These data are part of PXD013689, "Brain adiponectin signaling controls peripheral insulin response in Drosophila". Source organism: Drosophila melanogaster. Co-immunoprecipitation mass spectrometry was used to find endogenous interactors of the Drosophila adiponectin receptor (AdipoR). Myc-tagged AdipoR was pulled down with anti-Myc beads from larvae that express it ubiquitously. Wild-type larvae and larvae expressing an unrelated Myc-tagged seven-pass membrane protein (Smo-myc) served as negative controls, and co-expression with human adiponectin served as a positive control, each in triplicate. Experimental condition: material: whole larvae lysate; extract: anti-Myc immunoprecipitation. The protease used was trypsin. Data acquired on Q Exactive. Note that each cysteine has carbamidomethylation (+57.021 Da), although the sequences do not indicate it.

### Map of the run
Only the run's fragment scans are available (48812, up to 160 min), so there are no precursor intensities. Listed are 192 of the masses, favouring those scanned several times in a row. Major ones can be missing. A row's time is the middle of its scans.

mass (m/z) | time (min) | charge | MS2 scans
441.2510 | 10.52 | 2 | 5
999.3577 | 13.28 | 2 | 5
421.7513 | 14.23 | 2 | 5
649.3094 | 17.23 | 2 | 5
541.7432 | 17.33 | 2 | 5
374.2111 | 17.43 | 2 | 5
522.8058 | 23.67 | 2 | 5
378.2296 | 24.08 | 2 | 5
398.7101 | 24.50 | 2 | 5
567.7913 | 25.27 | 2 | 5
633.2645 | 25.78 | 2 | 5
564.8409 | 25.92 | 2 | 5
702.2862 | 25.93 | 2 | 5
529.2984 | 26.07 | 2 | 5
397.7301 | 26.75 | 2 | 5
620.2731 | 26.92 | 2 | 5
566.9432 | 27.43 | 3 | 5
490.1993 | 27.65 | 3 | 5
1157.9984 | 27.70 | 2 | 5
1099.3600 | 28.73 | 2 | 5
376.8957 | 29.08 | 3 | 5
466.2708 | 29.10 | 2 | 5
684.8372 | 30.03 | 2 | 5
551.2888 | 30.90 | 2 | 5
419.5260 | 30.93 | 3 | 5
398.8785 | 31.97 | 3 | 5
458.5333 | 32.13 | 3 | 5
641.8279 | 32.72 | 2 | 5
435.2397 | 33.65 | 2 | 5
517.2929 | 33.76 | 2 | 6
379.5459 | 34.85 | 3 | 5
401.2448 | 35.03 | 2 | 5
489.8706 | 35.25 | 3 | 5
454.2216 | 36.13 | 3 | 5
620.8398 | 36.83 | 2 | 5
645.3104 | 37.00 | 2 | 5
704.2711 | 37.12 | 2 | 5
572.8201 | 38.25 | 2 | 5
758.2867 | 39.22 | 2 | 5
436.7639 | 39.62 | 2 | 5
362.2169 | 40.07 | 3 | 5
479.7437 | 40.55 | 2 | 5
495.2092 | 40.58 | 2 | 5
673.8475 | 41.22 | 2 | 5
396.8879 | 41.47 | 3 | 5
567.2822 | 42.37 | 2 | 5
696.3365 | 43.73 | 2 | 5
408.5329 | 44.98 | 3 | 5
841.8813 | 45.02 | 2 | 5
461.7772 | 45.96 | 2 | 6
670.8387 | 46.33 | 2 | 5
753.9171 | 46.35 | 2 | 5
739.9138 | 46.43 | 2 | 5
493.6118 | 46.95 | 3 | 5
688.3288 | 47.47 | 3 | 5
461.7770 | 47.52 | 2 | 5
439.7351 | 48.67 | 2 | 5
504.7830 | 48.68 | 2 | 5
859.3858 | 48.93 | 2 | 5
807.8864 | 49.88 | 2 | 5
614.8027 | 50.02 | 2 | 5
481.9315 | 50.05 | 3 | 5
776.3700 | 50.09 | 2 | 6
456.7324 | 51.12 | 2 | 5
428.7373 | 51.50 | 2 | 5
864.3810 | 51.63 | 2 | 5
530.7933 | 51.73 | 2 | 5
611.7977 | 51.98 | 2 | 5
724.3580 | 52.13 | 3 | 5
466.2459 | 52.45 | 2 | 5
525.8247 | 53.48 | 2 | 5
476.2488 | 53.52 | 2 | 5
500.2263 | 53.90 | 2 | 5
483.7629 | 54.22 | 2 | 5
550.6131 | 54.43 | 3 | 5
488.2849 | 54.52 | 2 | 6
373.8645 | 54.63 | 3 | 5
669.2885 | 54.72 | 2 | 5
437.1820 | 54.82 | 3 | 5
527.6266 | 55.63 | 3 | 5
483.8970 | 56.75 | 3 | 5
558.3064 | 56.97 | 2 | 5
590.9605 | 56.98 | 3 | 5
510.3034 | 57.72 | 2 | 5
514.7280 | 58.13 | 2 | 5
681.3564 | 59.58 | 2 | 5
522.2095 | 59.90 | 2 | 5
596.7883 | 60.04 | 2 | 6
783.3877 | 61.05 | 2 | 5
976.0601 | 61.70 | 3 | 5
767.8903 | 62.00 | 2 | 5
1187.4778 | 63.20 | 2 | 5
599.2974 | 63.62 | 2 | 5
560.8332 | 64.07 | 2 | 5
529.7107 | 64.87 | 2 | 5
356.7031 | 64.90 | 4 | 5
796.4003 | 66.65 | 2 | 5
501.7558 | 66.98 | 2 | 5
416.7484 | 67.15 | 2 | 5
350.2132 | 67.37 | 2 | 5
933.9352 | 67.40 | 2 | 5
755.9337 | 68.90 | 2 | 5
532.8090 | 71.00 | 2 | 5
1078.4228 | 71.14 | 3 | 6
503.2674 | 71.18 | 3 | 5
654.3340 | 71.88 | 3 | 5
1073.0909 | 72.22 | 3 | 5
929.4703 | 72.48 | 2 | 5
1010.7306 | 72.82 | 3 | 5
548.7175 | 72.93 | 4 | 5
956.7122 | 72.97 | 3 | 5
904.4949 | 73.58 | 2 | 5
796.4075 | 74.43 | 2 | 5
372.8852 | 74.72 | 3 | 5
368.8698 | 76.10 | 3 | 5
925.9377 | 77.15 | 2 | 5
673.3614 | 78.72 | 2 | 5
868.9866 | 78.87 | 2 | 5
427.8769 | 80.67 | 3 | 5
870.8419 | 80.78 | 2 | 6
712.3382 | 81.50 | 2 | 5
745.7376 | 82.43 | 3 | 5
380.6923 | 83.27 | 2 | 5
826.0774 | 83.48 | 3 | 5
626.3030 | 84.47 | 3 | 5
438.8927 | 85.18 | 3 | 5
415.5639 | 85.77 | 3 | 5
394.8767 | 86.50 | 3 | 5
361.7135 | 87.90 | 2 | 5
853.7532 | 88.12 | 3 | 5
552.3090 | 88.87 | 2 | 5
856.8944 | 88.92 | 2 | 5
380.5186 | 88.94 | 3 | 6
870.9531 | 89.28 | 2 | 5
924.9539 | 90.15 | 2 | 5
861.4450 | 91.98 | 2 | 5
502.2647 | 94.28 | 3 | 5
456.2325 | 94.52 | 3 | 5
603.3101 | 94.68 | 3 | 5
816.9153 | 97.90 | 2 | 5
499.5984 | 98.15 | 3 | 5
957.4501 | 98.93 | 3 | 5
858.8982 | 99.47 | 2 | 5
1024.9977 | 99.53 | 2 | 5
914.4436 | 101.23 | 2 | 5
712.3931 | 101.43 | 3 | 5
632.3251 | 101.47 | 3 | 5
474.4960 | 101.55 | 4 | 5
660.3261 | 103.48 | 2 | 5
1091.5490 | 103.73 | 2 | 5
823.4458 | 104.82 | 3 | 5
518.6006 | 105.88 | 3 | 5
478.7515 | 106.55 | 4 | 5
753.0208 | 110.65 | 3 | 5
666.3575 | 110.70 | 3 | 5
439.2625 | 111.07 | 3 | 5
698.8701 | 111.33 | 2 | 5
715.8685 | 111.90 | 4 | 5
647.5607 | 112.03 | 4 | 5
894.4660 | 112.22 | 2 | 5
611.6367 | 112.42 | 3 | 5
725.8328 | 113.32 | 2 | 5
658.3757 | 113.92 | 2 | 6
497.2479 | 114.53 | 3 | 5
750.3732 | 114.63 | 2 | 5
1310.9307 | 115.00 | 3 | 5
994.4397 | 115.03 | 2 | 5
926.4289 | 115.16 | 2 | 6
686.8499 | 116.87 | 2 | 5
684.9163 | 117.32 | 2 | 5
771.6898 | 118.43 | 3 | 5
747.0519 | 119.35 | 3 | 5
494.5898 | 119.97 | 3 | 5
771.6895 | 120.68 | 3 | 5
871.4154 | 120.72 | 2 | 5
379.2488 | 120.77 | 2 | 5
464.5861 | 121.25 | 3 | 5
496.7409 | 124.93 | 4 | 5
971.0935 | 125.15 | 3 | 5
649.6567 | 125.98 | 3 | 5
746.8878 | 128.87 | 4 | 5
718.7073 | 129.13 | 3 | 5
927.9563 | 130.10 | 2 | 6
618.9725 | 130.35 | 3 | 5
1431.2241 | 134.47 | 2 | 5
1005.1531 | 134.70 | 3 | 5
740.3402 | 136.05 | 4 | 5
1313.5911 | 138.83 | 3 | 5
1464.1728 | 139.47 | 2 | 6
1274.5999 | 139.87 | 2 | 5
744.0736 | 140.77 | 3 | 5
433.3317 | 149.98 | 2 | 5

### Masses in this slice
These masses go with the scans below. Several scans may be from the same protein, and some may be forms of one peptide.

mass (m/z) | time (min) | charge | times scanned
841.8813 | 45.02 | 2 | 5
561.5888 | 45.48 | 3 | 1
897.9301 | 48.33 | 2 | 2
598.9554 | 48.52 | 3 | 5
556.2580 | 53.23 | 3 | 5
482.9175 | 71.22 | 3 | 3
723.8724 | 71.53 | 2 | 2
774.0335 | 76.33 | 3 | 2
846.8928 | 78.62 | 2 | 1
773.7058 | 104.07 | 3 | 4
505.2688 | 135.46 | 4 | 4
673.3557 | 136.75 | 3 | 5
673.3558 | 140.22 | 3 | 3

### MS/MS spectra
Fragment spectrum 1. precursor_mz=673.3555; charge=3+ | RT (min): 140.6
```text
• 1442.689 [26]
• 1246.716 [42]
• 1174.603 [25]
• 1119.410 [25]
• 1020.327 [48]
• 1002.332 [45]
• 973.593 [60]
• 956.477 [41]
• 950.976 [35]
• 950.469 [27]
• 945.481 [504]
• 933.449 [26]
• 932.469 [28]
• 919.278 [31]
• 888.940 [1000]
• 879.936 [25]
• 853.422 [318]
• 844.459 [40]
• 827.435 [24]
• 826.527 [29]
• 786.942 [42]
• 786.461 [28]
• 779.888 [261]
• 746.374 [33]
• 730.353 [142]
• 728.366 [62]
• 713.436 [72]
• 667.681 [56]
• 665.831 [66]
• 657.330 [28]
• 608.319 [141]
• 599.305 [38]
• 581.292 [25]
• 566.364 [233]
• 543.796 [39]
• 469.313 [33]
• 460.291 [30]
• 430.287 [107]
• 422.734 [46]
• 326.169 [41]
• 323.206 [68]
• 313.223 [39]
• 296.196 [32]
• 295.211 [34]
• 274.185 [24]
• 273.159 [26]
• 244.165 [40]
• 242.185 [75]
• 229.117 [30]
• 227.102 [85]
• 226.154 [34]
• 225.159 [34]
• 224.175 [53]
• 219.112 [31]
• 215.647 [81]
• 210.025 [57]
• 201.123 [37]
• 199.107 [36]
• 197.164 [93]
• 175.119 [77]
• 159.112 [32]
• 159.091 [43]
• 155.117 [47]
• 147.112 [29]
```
Likeliest peptide: KLAFVEDELEVAEDRVR - 99%
Source protein: Tropomyosin-2 (Tm2, P09491)
Marked peaks: 175.119 = y(1), 201.123 = int. VE-28, 215.647 = y(3)^2, 219.112 = int. AF, 224.175 = b(2)-18, 225.159 = b(2)-17, 229.117 = int. VE, 242.185 = b(2), 273.159 = y(4)^2, 274.185 = y(2), 295.211 = b(3)-18, 296.196 = b(3)-17, 313.223 = b(3), 422.734 = y(7)^2, 430.287 = y(3), 460.291 = b(4), 543.796 = y(9)^2, 608.319 = y(10)^2, 657.330 = y(5)-17, 665.831 = y(11)^2, 667.681 = precursor-17^3, 728.366 = y(6)-17, 730.353 = y(12)^2, 779.888 = y(13)^2, 827.435 = y(7)-17, 844.459 = y(7), 853.422 = y(14)^2, 879.936 = y(15)-18^2, 888.940 = y(15)^2, 932.469 = b(8), 945.481 = y(16)^2, 956.477 = y(8)-17, 1174.603 = b(10)

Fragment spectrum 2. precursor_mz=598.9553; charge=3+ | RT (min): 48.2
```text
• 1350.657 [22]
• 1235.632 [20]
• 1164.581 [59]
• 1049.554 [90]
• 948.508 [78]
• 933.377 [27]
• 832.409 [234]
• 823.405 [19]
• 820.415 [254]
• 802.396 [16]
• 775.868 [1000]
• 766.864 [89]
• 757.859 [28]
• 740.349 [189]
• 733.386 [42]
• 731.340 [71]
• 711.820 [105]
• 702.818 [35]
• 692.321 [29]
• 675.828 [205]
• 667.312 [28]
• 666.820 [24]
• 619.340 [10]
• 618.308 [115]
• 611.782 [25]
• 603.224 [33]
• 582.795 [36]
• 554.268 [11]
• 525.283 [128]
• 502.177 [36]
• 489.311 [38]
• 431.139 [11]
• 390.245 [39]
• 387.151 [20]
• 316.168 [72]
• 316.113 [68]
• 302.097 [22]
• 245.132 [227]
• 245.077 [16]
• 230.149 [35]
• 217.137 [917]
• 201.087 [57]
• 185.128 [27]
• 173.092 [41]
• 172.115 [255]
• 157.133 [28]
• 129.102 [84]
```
Likeliest peptide: MLAEDADTKSDEVSRK - 99%
Source protein: Tropomyosin-2 (Tm2, P09491)
Marked peaks: 129.102 = y(1)-18, 157.133 = int. LA-28, 173.092 = int. AE-28, 185.128 = int. LA, 201.087 = int. AE, 217.137 = a(2), 230.149 = int. TK, 245.077 = int. ED, 245.132 = b(2), 302.097 = int. DAD, 316.113 = int. AED, 316.168 = b(3), 387.151 = int. AEDA, 390.245 = y(3), 431.139 = int. EDAD, 489.311 = y(4), 525.283 = y(9)^2, 582.795 = y(10)^2, 618.308 = y(11)^2, 666.820 = y(12)-18^2, 667.312 = y(12)-17^2, 675.828 = y(12)^2, 731.340 = y(13)-18^2, 733.386 = y(6), 740.349 = y(13)^2, 766.864 = y(14)-18^2, 775.868 = y(14)^2, 802.396 = y(7)-18, 820.415 = y(7), 823.405 = y(15)-18^2, 832.409 = y(15)^2, 948.508 = y(8), 1049.554 = y(9), 1164.581 = y(10), 1235.632 = y(11), 1350.657 = y(12)

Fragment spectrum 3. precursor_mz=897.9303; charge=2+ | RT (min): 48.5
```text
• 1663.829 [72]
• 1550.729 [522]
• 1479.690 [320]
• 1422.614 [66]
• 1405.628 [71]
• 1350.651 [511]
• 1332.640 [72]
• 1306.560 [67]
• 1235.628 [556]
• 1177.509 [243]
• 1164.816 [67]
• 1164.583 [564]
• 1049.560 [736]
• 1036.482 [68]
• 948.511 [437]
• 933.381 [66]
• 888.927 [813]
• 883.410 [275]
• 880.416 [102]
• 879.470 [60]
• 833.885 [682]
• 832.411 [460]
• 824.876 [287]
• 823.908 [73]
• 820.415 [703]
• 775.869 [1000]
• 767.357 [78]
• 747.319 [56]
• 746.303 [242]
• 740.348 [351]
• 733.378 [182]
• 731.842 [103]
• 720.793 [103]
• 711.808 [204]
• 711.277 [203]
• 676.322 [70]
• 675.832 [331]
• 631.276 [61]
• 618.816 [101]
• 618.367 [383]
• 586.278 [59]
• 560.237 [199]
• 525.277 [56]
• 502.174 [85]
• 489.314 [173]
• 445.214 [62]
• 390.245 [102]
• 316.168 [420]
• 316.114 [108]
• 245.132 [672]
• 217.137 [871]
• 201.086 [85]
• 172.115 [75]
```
Same neutral mass as scan 2, at another charge and at about the same time. Recurring here: scan 2's y(9)^2, y(10), y(11), y(12), y(12)^2, y(13)^2, y(14)^2 and y(15)^2.
Likeliest peptide: MLAEDADTKSDEVSRK - 99%
Source protein: Tropomyosin-2 (Tm2, P09491)
Marked peaks: 201.086 = int. AE, 217.137 = a(2), 245.132 = b(2), 316.114 = int. AED, 316.168 = b(3), 390.245 = y(3), 445.214 = b(4), 489.314 = y(4), 525.277 = y(9)^2, 560.237 = b(5), 618.367 = y(5), 631.276 = b(6), 675.832 = y(12)^2, 731.842 = y(13)-17^2, 733.378 = y(6), 740.348 = y(13)^2, 746.303 = b(7), 767.357 = y(14)-17^2, 775.869 = y(14)^2, 820.415 = y(7), 823.908 = y(15)-17^2, 824.876 = b(15)^2, 832.411 = y(15)^2, 888.927 = precursor-18^2, 948.511 = y(8), 1049.560 = y(9), 1164.583 = y(10), 1177.509 = b(11), 1235.628 = y(11), 1306.560 = b(12), 1332.640 = y(12)-18, 1350.651 = y(12), 1405.628 = b(13), 1479.690 = y(13), 1550.729 = y(14), 1663.829 = y(15)

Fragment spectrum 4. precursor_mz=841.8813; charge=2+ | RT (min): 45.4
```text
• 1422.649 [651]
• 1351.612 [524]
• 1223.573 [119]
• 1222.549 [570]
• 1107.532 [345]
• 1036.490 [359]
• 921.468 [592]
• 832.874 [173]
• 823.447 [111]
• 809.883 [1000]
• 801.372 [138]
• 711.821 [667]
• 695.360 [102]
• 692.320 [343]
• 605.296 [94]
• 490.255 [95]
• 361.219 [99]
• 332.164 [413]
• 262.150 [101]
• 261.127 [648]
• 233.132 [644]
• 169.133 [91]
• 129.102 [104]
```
Likeliest peptide: M(ox)LAEDADTKSDEVSR - 99%
Source protein: Tropomyosin-2 (Tm2, P09491)
Marked peaks: 233.132 = a(2), 261.127 = b(2), 262.150 = y(2), 332.164 = b(3), 361.219 = y(3), 490.255 = y(4), 605.296 = y(5), 692.320 = y(6), 711.821 = y(13)^2, 809.883 = precursor-64^2, 832.874 = precursor-18^2, 921.468 = y(8), 1036.490 = y(9), 1107.532 = y(10), 1222.549 = y(11), 1351.612 = y(12), 1422.649 = y(13)

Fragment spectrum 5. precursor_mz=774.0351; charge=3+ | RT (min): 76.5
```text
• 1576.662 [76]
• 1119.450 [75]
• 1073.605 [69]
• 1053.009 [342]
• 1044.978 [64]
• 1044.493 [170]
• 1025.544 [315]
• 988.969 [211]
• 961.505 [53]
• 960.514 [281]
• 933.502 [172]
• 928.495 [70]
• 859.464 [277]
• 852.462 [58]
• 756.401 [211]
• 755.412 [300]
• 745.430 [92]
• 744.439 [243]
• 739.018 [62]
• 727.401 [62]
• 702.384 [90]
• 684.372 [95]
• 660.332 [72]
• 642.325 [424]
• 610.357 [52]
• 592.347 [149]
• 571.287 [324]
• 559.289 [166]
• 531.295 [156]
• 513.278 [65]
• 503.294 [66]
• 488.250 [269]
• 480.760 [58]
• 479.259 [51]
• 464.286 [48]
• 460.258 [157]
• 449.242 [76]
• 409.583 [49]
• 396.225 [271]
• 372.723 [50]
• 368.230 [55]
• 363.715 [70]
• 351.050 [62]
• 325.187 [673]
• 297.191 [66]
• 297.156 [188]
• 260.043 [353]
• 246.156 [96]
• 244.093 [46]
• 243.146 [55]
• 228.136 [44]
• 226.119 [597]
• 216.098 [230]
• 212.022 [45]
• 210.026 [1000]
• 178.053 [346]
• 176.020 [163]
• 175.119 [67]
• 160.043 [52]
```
Likeliest peptide: SQQDEERMDQLTN(deam)QLKEAR - 99%
Source protein: Tropomyosin-2 (Tm2, P09491)
Marked peaks: 175.119 = y(1), 216.098 = b(2), 243.146 = y(4)-18^2, 246.156 = y(2), 363.715 = y(6)-18^2, 372.723 = y(6)^2, 480.760 = y(8)^2, 503.294 = y(4), 744.439 = y(6), 859.464 = y(7), 960.514 = y(8), 988.969 = y(16)^2, 1044.493 = y(17)-17^2, 1053.009 = y(17)^2, 1073.605 = y(9), 1119.450 = b(9), 1576.662 = b(13)

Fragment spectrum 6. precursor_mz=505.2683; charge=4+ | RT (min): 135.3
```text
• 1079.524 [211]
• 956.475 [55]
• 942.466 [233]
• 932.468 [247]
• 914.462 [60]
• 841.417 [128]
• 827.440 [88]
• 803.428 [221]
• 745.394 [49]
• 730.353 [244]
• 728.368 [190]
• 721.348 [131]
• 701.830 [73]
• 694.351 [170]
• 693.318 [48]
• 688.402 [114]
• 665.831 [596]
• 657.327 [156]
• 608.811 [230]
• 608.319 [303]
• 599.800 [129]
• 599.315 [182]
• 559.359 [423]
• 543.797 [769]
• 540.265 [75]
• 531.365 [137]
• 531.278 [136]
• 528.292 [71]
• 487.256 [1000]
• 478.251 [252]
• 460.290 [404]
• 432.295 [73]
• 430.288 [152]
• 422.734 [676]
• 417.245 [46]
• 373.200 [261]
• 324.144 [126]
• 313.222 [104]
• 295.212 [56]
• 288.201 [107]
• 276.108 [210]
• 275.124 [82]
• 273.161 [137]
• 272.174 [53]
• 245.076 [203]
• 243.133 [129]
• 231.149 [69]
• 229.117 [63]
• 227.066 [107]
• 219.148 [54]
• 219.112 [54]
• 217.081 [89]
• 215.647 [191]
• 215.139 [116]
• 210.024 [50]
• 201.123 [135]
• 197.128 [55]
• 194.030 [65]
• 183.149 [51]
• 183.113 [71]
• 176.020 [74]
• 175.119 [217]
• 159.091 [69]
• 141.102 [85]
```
Same neutral mass as scan 1, in a different charge state, but 5 min earlier. Recurring here: scan 1's y(3), y(3)^2, y(4)^2, y(7)^2, y(9)^2, y(10)^2, y(11)^2 and y(12)^2.
Likeliest peptide: KLAFVEDELEVAEDRVR - 99%
Source protein: Tropomyosin-2 (Tm2, P09491)
Marked peaks: 175.119 = y(1), 201.123 = int. VE-28, 215.139 = int. EL-28, 215.647 = y(3)^2, 217.081 = int. ED-28, 219.112 = int. AF, 227.066 = int. ED-18, 229.117 = int. VE, 243.133 = int. EL, 245.076 = int. ED, 273.161 = y(4)^2, 295.212 = b(3)-18, 313.222 = b(3), 373.200 = y(6)^2, 422.734 = y(7)^2, 430.288 = y(3), 432.295 = a(4), 460.290 = b(4), 478.251 = y(8)-18^2, 487.256 = y(8)^2, 528.292 = y(4)-17, 531.365 = a(5), 543.797 = y(9)^2, 559.359 = b(5), 599.315 = y(10)-18^2, 599.800 = y(10)-17^2, 608.319 = y(10)^2, 657.327 = y(5)-17, 665.831 = y(11)^2, 688.402 = b(6), 721.348 = y(12)-18^2, 728.368 = y(6)-17, 730.353 = y(12)^2, 745.394 = y(6), 803.428 = b(7), 827.440 = y(7)-17, 914.462 = b(8)-18, 932.468 = b(8), 956.475 = y(8)-17

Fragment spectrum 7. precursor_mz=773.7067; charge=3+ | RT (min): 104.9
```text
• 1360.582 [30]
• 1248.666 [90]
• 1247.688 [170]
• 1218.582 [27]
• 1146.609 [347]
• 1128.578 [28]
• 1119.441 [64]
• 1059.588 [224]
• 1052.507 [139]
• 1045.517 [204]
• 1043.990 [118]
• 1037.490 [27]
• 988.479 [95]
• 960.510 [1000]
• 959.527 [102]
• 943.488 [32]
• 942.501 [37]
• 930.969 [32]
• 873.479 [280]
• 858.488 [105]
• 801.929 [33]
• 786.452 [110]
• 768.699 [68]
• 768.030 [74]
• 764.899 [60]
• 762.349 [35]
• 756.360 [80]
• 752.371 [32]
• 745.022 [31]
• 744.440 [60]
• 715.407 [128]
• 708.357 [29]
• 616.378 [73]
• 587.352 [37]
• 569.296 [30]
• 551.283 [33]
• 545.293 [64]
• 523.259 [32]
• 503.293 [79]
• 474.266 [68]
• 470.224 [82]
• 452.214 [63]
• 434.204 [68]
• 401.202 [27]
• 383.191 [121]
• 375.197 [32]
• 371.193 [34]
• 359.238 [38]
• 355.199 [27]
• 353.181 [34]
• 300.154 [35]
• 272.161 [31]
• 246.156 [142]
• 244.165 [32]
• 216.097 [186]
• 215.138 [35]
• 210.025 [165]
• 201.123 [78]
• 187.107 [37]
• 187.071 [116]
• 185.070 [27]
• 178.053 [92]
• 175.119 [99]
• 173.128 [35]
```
Against scan 5, the neutral mass is about 0.99 Da lighter. Shared peaks include scan 5's b(2), b(9), y(1), y(2), y(4) and y(6). Moved by the same mass, divided by the ion's charge: that scan's y(7) to 858.488, y(8) to 959.527, y(16)^2 to 988.479, y(17)^2 to 1052.507.
Likeliest peptide: SQQDEERMDQLTNQLKEAR - 99%
Source protein: Tropomyosin-2 (Tm2, P09491)
Marked peaks: 175.119 = y(1), 216.097 = b(2), 246.156 = y(2), 375.197 = y(3), 503.293 = y(4), 616.378 = y(5), 744.440 = y(6), 768.030 = precursor-17^3, 801.929 = y(13)^2, 858.488 = y(7), 930.969 = y(15)^2, 942.501 = y(8)-17, 959.527 = y(8), 988.479 = y(16)^2, 1037.490 = b(17)^2, 1043.990 = y(17)-17^2, 1052.507 = y(17)^2, 1119.441 = b(9), 1360.582 = b(11)

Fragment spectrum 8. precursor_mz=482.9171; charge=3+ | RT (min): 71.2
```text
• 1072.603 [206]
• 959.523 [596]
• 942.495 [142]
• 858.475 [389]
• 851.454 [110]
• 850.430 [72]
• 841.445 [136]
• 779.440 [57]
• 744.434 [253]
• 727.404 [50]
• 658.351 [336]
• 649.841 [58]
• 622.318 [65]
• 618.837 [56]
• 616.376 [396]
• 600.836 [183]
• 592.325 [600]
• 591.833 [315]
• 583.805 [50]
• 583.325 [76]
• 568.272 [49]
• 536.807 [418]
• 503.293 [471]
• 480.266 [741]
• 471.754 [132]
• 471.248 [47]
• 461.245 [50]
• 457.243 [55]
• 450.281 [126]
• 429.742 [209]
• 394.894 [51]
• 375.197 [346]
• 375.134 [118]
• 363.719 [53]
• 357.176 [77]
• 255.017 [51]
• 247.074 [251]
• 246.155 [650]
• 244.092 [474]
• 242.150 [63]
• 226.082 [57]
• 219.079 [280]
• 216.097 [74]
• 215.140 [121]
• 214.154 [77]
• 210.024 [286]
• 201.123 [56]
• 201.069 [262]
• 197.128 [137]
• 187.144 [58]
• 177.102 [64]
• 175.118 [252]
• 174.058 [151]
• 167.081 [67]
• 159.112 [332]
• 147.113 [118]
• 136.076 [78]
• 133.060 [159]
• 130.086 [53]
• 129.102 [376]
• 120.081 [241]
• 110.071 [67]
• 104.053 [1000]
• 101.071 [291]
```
Relative to scan 7, the neutral mass is about 872.37 Da lighter. Recurring here: scan 7's y(1), y(2), y(3), y(4), y(5), y(6), y(7) and y(8). Shifted by that mass: that scan's b(9) to 247.074 (b(2) here).
Likeliest peptide: MDQLTNQLKEAR - 99%
Source protein: Tropomyosin-2 (Tm2, P09491)
Marked peaks: 101.071 = imm Q, 104.053 = imm M, 175.118 = y(1), 187.144 = int. LT-28, 197.128 = int. LT-18, 214.154 = int. QL-28, 215.140 = int. LT, 216.097 = int. TN, 219.079 = a(2), 242.150 = int. QL, 244.092 = int. DQ, 246.155 = y(2), 247.074 = b(2), 357.176 = int. DQL, 363.719 = y(6)-18^2, 375.134 = b(3), 375.197 = y(3), 429.742 = y(7)^2, 457.243 = int. QLTN, 471.754 = y(8)-17^2, 480.266 = y(8)^2, 503.293 = y(4), 536.807 = y(9)^2, 591.833 = y(10)-18^2, 592.325 = y(10)-17^2, 600.836 = y(10)^2, 616.376 = y(5), 649.841 = y(11)-17^2, 658.351 = y(11)^2, 727.404 = y(6)-17, 744.434 = y(6), 841.445 = y(7)-17, 858.475 = y(7), 942.495 = y(8)-17, 959.523 = y(8), 1072.603 = y(9)

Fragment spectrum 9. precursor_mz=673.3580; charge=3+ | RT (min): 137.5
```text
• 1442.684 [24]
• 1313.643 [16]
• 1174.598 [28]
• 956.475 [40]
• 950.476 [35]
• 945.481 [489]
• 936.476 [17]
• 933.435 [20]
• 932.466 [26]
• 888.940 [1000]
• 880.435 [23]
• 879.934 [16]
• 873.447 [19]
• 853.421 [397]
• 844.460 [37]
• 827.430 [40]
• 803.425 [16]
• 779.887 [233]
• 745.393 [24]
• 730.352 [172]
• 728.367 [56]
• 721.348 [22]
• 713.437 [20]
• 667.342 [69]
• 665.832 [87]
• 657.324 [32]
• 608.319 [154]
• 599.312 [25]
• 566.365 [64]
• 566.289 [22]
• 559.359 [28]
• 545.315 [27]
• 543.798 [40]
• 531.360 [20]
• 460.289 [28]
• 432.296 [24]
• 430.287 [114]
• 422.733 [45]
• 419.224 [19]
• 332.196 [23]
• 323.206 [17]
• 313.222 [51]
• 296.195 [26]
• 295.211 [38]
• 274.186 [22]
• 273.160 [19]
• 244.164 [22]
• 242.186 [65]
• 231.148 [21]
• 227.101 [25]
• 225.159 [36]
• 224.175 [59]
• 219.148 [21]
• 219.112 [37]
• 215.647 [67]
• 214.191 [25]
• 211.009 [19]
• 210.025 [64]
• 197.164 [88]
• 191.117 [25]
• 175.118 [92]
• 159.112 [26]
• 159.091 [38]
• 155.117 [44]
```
Same precursor as scan 1, but 3 min earlier. The peaks in common include that scan's y(9)^2, y(10)^2, y(11)^2, y(12)^2, y(13)^2, y(14)^2, y(15)^2 and y(16)^2.
Likeliest peptide: KLAFVEDELEVAEDRVR - 99%
Source protein: Tropomyosin-2 (Tm2, P09491)
Marked peaks: 175.118 = y(1), 191.117 = int. AF-28, 214.191 = a(2), 215.647 = y(3)^2, 219.112 = int. AF, 224.175 = b(2)-18, 225.159 = b(2)-17, 242.186 = b(2), 273.160 = y(4)^2, 274.186 = y(2), 295.211 = b(3)-18, 296.195 = b(3)-17, 313.222 = b(3), 332.196 = int. LAF, 422.733 = y(7)^2, 430.287 = y(3), 432.296 = a(4), 460.289 = b(4), 531.360 = a(5), 543.798 = y(9)^2, 545.315 = y(4), 559.359 = b(5), 599.312 = y(10)-18^2, 608.319 = y(10)^2, 657.324 = y(5)-17, 665.832 = y(11)^2, 721.348 = y(12)-18^2, 728.367 = y(6)-17, 730.352 = y(12)^2, 745.393 = y(6), 779.887 = y(13)^2, 803.425 = b(7), 827.430 = y(7)-17, 844.460 = y(7), 853.421 = y(14)^2, 879.934 = y(15)-18^2, 880.435 = y(15)-18^2+i, 888.940 = y(15)^2, 932.466 = b(8), 936.476 = y(16)-18^2, 945.481 = y(16)^2, 956.475 = y(8)-17, 1174.598 = b(10)

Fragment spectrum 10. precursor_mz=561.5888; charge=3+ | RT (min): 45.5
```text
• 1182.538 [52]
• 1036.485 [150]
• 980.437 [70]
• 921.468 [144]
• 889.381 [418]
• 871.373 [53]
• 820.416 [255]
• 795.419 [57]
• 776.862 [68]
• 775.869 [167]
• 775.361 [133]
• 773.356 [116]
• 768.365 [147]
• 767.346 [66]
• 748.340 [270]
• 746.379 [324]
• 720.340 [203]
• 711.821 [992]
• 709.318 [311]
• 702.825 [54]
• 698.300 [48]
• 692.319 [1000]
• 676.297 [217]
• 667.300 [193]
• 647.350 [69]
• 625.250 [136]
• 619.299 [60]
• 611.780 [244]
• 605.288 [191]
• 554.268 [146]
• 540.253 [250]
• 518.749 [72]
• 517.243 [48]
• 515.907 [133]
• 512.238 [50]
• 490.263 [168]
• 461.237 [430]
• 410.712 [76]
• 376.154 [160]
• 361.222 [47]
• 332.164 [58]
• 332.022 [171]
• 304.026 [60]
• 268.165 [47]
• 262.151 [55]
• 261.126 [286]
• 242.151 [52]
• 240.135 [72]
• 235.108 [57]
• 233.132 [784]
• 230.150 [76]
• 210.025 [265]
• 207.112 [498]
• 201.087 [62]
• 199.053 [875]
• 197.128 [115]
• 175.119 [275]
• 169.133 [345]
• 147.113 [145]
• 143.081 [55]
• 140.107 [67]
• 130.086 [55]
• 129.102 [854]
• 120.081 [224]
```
The same neutral mass as scan 4, at another charge and at about the same time. The peaks in common include that scan's y(2), y(3), y(4), y(5), y(6), y(8), y(9) and y(13)^2.
Likeliest peptide: M(ox)LAEDADTKSDEVSR - 99%
Source protein: Tropomyosin-2 (Tm2, P09491)
Marked peaks: 175.119 = y(1), 197.128 = b(2)-64, 201.087 = int. AE, 230.150 = int. TK, 233.132 = a(2), 261.126 = b(2), 262.151 = y(2), 268.165 = b(3)-64, 332.164 = b(3), 361.222 = y(3), 410.712 = y(7)^2, 461.237 = y(8)^2, 490.263 = y(4), 512.238 = b(5)-64, 518.749 = y(9)^2, 540.253 = precursor-64^3, 554.268 = y(10)^2, 605.288 = y(5), 611.780 = y(11)^2, 667.300 = y(12)-18^2, 676.297 = y(12)^2, 692.319 = y(6), 698.300 = b(7)-64, 711.821 = y(13)^2, 768.365 = y(14)^2, 820.416 = y(7), 921.468 = y(8), 1036.485 = y(9)

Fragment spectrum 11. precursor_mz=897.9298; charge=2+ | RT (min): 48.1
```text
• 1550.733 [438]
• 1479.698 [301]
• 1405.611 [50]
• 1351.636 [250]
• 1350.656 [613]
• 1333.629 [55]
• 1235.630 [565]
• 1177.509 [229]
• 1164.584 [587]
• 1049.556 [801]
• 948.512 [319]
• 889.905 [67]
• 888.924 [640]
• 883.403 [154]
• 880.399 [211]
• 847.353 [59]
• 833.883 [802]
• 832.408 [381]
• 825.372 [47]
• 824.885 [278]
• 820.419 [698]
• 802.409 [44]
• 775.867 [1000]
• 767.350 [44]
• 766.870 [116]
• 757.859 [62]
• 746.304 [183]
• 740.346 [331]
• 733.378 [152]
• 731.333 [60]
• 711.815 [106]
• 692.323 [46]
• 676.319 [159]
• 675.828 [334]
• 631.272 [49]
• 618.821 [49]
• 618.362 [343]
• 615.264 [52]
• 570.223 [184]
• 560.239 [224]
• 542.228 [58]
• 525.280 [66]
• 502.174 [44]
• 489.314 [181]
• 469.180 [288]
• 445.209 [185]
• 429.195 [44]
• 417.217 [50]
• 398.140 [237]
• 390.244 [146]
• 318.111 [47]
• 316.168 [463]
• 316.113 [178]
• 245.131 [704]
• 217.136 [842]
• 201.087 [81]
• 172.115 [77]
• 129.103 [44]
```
Same neutral mass as scan 2, in a different charge state and at about the same time. The peaks in common include scan 2's y(9)^2, y(10), y(11), y(12), y(12)^2, y(13)^2, y(14)^2 and y(15)^2.
Likeliest peptide: MLAEDADTKSDEVSRK - 99%
Source protein: Tropomyosin-2 (Tm2, P09491)
Marked peaks: 129.103 = y(1)-18, 201.087 = int. AE, 217.136 = a(2), 245.131 = b(2), 316.113 = int. AED, 316.168 = b(3), 390.244 = y(3), 417.217 = a(4), 429.195 = int. LAED, 445.209 = b(4), 489.314 = y(4), 525.280 = y(9)^2, 542.228 = b(5)-18, 560.239 = b(5), 618.362 = y(5), 631.272 = b(6), 675.828 = y(12)^2, 731.333 = y(13)-18^2, 733.378 = y(6), 740.346 = y(13)^2, 746.304 = b(7), 766.870 = y(14)-18^2, 767.350 = y(14)-17^2, 775.867 = y(14)^2, 802.409 = y(7)-18, 820.419 = y(7), 824.885 = b(15)^2, 832.408 = y(15)^2, 847.353 = b(8), 888.924 = precursor-18^2, 948.512 = y(8), 1049.556 = y(9), 1164.584 = y(10), 1177.509 = b(11), 1235.630 = y(11), 1333.629 = y(12)-17, 1350.656 = y(12), 1405.611 = b(13), 1479.698 = y(13), 1550.733 = y(14)

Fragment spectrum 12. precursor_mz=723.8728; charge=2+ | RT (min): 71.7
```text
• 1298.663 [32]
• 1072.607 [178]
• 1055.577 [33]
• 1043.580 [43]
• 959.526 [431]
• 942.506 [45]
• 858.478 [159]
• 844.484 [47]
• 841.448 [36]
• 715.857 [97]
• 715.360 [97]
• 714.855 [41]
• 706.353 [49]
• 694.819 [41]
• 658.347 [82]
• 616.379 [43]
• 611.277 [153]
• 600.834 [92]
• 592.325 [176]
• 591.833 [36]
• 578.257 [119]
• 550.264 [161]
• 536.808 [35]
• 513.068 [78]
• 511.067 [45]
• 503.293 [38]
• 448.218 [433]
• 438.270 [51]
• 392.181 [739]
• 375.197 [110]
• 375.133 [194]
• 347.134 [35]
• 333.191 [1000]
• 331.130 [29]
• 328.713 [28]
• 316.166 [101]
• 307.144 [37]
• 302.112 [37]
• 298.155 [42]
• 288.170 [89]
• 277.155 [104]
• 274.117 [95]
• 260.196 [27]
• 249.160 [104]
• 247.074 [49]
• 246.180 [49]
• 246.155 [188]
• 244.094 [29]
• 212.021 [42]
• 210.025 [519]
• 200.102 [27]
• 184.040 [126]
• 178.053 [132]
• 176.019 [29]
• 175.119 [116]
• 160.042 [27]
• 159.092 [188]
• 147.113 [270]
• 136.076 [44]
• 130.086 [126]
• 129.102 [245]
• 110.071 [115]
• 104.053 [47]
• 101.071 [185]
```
Same neutral mass as scan 8, at another charge and at about the same time. The peaks in common include that scan's y(4), y(5), y(7), y(8), y(9), y(9)^2, y(10)^2 and y(11)^2.
Likeliest peptide: MDQLTNQLKEAR - 99%
Source protein: Tropomyosin-2 (Tm2, P09491)
Marked peaks: 101.071 = imm Q, 104.053 = imm M, 175.119 = y(1), 246.155 = y(2), 247.074 = b(2), 347.134 = a(3), 375.133 = b(3), 375.197 = y(3), 503.293 = y(4), 536.808 = y(9)^2, 591.833 = y(10)-18^2, 592.325 = y(10)-17^2, 600.834 = y(10)^2, 616.379 = y(5), 658.347 = y(11)^2, 715.360 = precursor-17^2, 715.857 = precursor-17^2+i, 841.448 = y(7)-17, 858.478 = y(7), 942.506 = y(8)-17, 959.526 = y(8), 1055.577 = y(9)-17, 1072.607 = y(9), 1298.663 = y(11)-17

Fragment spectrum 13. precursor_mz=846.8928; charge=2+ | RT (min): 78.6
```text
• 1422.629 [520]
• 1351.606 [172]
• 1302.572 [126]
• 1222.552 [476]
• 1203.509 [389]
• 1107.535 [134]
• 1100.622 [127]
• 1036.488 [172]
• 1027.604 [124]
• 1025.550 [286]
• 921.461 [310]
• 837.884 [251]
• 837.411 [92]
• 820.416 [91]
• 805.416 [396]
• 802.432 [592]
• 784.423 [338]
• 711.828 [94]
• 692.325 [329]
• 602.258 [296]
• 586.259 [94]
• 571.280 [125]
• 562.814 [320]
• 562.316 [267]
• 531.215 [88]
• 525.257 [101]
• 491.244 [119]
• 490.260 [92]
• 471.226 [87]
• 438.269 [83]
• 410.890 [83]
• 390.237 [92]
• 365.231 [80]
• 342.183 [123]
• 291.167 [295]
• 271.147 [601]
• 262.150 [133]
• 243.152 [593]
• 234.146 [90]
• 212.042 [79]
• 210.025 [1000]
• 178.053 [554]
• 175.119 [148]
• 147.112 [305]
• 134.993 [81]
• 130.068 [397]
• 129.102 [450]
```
Compared with scan 4, the neutral mass is about 10.02 Da heavier. Recurring here: scan 4's y(6), y(8), y(9), y(10), y(11), y(12), y(13) and y(13)^2. Shifted by that mass: that scan's b(2) to 271.147, b(3) to 342.183.
Likeliest peptide: (+26)-MLAEDADTKSDEVSR - 75%
Source protein: Tropomyosin-2 (Tm2, P09491), if the peptide is right
Marked peaks: 130.068 = a(1), 175.119 = y(1), 243.152 = a(2), 262.150 = y(2), 271.147 = b(2), 342.183 = b(3), 471.226 = b(4), 490.260 = y(4), 586.259 = b(5), 602.258 = b(11)^2, 692.325 = y(6), 711.828 = y(13)^2, 820.416 = y(7), 837.884 = precursor-18^2, 921.461 = y(8), 1036.488 = y(9), 1107.535 = y(10), 1203.509 = b(11), 1222.552 = y(11), 1351.606 = y(12), 1422.629 = y(13)

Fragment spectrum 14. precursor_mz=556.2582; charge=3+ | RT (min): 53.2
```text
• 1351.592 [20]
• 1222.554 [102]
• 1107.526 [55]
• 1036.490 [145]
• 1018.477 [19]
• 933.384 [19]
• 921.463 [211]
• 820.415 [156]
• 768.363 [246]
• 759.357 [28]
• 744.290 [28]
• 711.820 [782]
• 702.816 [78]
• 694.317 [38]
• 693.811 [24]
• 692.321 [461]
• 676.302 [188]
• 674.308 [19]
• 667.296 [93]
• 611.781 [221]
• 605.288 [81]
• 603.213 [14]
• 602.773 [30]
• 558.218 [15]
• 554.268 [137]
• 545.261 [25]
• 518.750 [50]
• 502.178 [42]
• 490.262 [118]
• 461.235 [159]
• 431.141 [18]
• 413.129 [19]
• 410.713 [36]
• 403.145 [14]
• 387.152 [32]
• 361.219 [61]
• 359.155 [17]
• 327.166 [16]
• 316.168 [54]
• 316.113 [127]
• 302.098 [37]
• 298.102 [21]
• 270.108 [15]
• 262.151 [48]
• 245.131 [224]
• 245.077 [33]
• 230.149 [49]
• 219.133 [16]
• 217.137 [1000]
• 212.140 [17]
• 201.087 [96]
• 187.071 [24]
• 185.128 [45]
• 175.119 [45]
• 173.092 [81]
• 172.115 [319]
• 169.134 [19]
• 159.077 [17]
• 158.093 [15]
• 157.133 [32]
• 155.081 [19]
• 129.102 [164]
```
Against scan 10, the neutral mass is about 15.99 Da lighter. Recurring here: scan 10's y(8)^2, y(9), y(9)^2, y(10)^2, y(11)^2, y(12)^2, y(13)^2 and y(14)^2. Shifted by that mass: scan 10's b(2) to 245.131, b(3) to 316.168.
Likeliest peptide: MLAEDADTKSDEVSR - 99%
Source protein: Tropomyosin-2 (Tm2, P09491)
Marked peaks: 157.133 = int. LA-28, 158.093 = y(1)-17, 159.077 = int. DA-28, 173.092 = int. AE-28, 175.119 = y(1), 185.128 = int. LA, 187.071 = int. DA, 201.087 = int. AE, 212.140 = int. TK-18, 217.137 = a(2), 230.149 = int. TK, 245.077 = int. ED, 245.131 = b(2), 262.151 = y(2), 298.102 = int. AED-18, 302.098 = int. DAD, 316.113 = int. AED, 316.168 = b(3), 361.219 = y(3), 387.152 = int. AEDA, 403.145 = int. DADT, 410.713 = y(7)^2, 431.141 = int. EDAD, 461.235 = y(8)^2, 490.262 = y(4), 518.750 = y(9)^2, 545.261 = y(10)-18^2, 554.268 = y(10)^2, 602.773 = y(11)-18^2, 605.288 = y(5), 611.781 = y(11)^2, 667.296 = y(12)-18^2, 674.308 = y(6)-18, 676.302 = y(12)^2, 692.321 = y(6), 702.816 = y(13)-18^2, 711.820 = y(13)^2, 759.357 = y(14)-18^2, 768.363 = y(14)^2, 820.415 = y(7), 921.463 = y(8), 1018.477 = y(9)-18, 1036.490 = y(9), 1107.526 = y(10), 1222.554 = y(11), 1351.592 = y(12)

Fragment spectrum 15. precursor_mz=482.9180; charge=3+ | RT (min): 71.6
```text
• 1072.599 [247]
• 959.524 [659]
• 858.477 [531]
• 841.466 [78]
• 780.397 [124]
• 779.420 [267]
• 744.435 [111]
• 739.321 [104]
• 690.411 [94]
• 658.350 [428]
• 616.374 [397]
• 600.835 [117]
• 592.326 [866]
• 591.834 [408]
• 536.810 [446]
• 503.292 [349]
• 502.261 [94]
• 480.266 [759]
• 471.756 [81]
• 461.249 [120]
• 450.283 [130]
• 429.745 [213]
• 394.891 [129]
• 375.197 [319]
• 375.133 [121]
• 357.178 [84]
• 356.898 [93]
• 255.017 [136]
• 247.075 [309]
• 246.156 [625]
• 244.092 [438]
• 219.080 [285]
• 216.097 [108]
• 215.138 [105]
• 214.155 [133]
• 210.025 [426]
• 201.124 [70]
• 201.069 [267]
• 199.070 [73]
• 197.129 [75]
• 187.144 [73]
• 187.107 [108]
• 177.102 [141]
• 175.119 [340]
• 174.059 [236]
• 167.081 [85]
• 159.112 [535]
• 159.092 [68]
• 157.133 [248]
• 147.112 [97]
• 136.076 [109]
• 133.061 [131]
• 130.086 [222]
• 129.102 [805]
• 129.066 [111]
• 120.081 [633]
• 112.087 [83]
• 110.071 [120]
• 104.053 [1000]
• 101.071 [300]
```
The same neutral mass as scan 12, at another charge and at about the same time. The peaks in common include scan 12's y(4), y(5), y(7), y(8), y(9), y(9)^2, y(10)^2 and y(11)^2.
Likeliest peptide: MDQLTNQLKEAR - 99%
Source protein: Tropomyosin-2 (Tm2, P09491)
Marked peaks: 101.071 = imm Q, 104.053 = imm M, 112.087 = imm R-17, 175.119 = y(1), 187.144 = int. LT-28, 197.129 = int. LT-18, 215.138 = int. LT, 216.097 = int. TN, 219.080 = a(2), 244.092 = int. DQ, 246.156 = y(2), 247.075 = b(2), 357.178 = int. DQL, 375.133 = b(3), 375.197 = y(3), 429.745 = y(7)^2, 471.756 = y(8)-17^2, 480.266 = y(8)^2, 503.292 = y(4), 536.810 = y(9)^2, 591.834 = y(10)-18^2, 592.326 = y(10)-17^2, 600.835 = y(10)^2, 616.374 = y(5), 658.350 = y(11)^2, 744.435 = y(6), 858.477 = y(7), 959.524 = y(8), 1072.599 = y(9)

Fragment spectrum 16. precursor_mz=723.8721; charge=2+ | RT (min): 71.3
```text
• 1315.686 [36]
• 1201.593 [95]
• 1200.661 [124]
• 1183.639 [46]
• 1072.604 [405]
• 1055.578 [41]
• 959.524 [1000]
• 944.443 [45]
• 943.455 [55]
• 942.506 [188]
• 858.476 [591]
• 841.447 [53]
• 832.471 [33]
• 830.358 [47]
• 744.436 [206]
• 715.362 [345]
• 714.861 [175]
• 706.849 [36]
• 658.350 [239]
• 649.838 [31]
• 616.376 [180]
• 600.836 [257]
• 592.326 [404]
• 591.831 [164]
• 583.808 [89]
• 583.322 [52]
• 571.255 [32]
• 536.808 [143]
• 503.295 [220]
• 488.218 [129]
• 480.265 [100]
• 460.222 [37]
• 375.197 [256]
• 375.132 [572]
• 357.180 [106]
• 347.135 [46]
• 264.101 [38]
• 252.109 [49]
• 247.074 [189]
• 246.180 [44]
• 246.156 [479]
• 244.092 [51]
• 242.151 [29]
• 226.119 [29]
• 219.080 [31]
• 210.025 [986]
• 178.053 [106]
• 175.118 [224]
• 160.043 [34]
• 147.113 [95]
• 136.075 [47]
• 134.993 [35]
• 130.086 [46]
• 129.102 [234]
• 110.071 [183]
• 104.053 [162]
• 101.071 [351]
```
Same neutral mass as scan 8, in a different charge state and at about the same time. Recurring here: scan 8's y(6), y(7), y(8), y(8)^2, y(9), y(9)^2, y(10)^2 and y(11)^2.
Likeliest peptide: MDQLTNQLKEAR - 99%
Source protein: Tropomyosin-2 (Tm2, P09491)
Marked peaks: 101.071 = imm Q, 104.053 = imm M, 175.118 = y(1), 219.080 = a(2), 242.151 = int. QL, 244.092 = int. DQ, 246.156 = y(2), 247.074 = b(2), 347.135 = a(3), 375.132 = b(3), 375.197 = y(3), 460.222 = a(4), 480.265 = y(8)^2, 488.218 = b(4), 503.295 = y(4), 536.808 = y(9)^2, 571.255 = b(5)-18, 591.831 = y(10)-18^2, 592.326 = y(10)-17^2, 600.836 = y(10)^2, 616.376 = y(5), 649.838 = y(11)-17^2, 658.350 = y(11)^2, 714.861 = precursor-18^2, 715.362 = precursor-17^2, 744.436 = y(6), 841.447 = y(7)-17, 858.476 = y(7), 942.506 = y(8)-17, 944.443 = b(8), 959.524 = y(8), 1055.578 = y(9)-17, 1072.604 = y(9), 1183.639 = y(10)-17, 1200.661 = y(10), 1201.593 = b(10), 1315.686 = y(11)

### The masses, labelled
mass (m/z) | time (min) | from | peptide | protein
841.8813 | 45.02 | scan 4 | M(ox)LAEDADTKSDEVSR | Tm2
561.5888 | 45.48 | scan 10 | M(ox)LAEDADTKSDEVSR | Tm2
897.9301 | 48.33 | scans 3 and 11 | MLAEDADTKSDEVSRK | Tm2
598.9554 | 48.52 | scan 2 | MLAEDADTKSDEVSRK | Tm2
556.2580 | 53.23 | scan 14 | MLAEDADTKSDEVSR | Tm2
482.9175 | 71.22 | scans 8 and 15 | MDQLTNQLKEAR | Tm2
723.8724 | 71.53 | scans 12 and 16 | MDQLTNQLKEAR | Tm2
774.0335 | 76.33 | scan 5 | SQQDEERMDQLTN(deam)QLKEAR | Tm2
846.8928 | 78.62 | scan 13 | (+26)-MLAEDADTKSDEVSR (uncertain) | Tm2, if the peptide is right
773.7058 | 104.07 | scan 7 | SQQDEERMDQLTNQLKEAR | Tm2
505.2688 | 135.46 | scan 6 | KLAFVEDELEVAEDRVR | Tm2
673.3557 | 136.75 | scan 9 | KLAFVEDELEVAEDRVR | Tm2
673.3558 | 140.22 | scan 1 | KLAFVEDELEVAEDRVR | Tm2

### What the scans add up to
- Scans 1, 2, 3, 4, 5, 6, 7, 8, 9, 10, 11, 12, 14, 15 and 16: 5 peptides of Tropomyosin-2 (Tm2, P09491). These scans cover residues 134-184 of its 284 residues. Scan 13 may belong here too.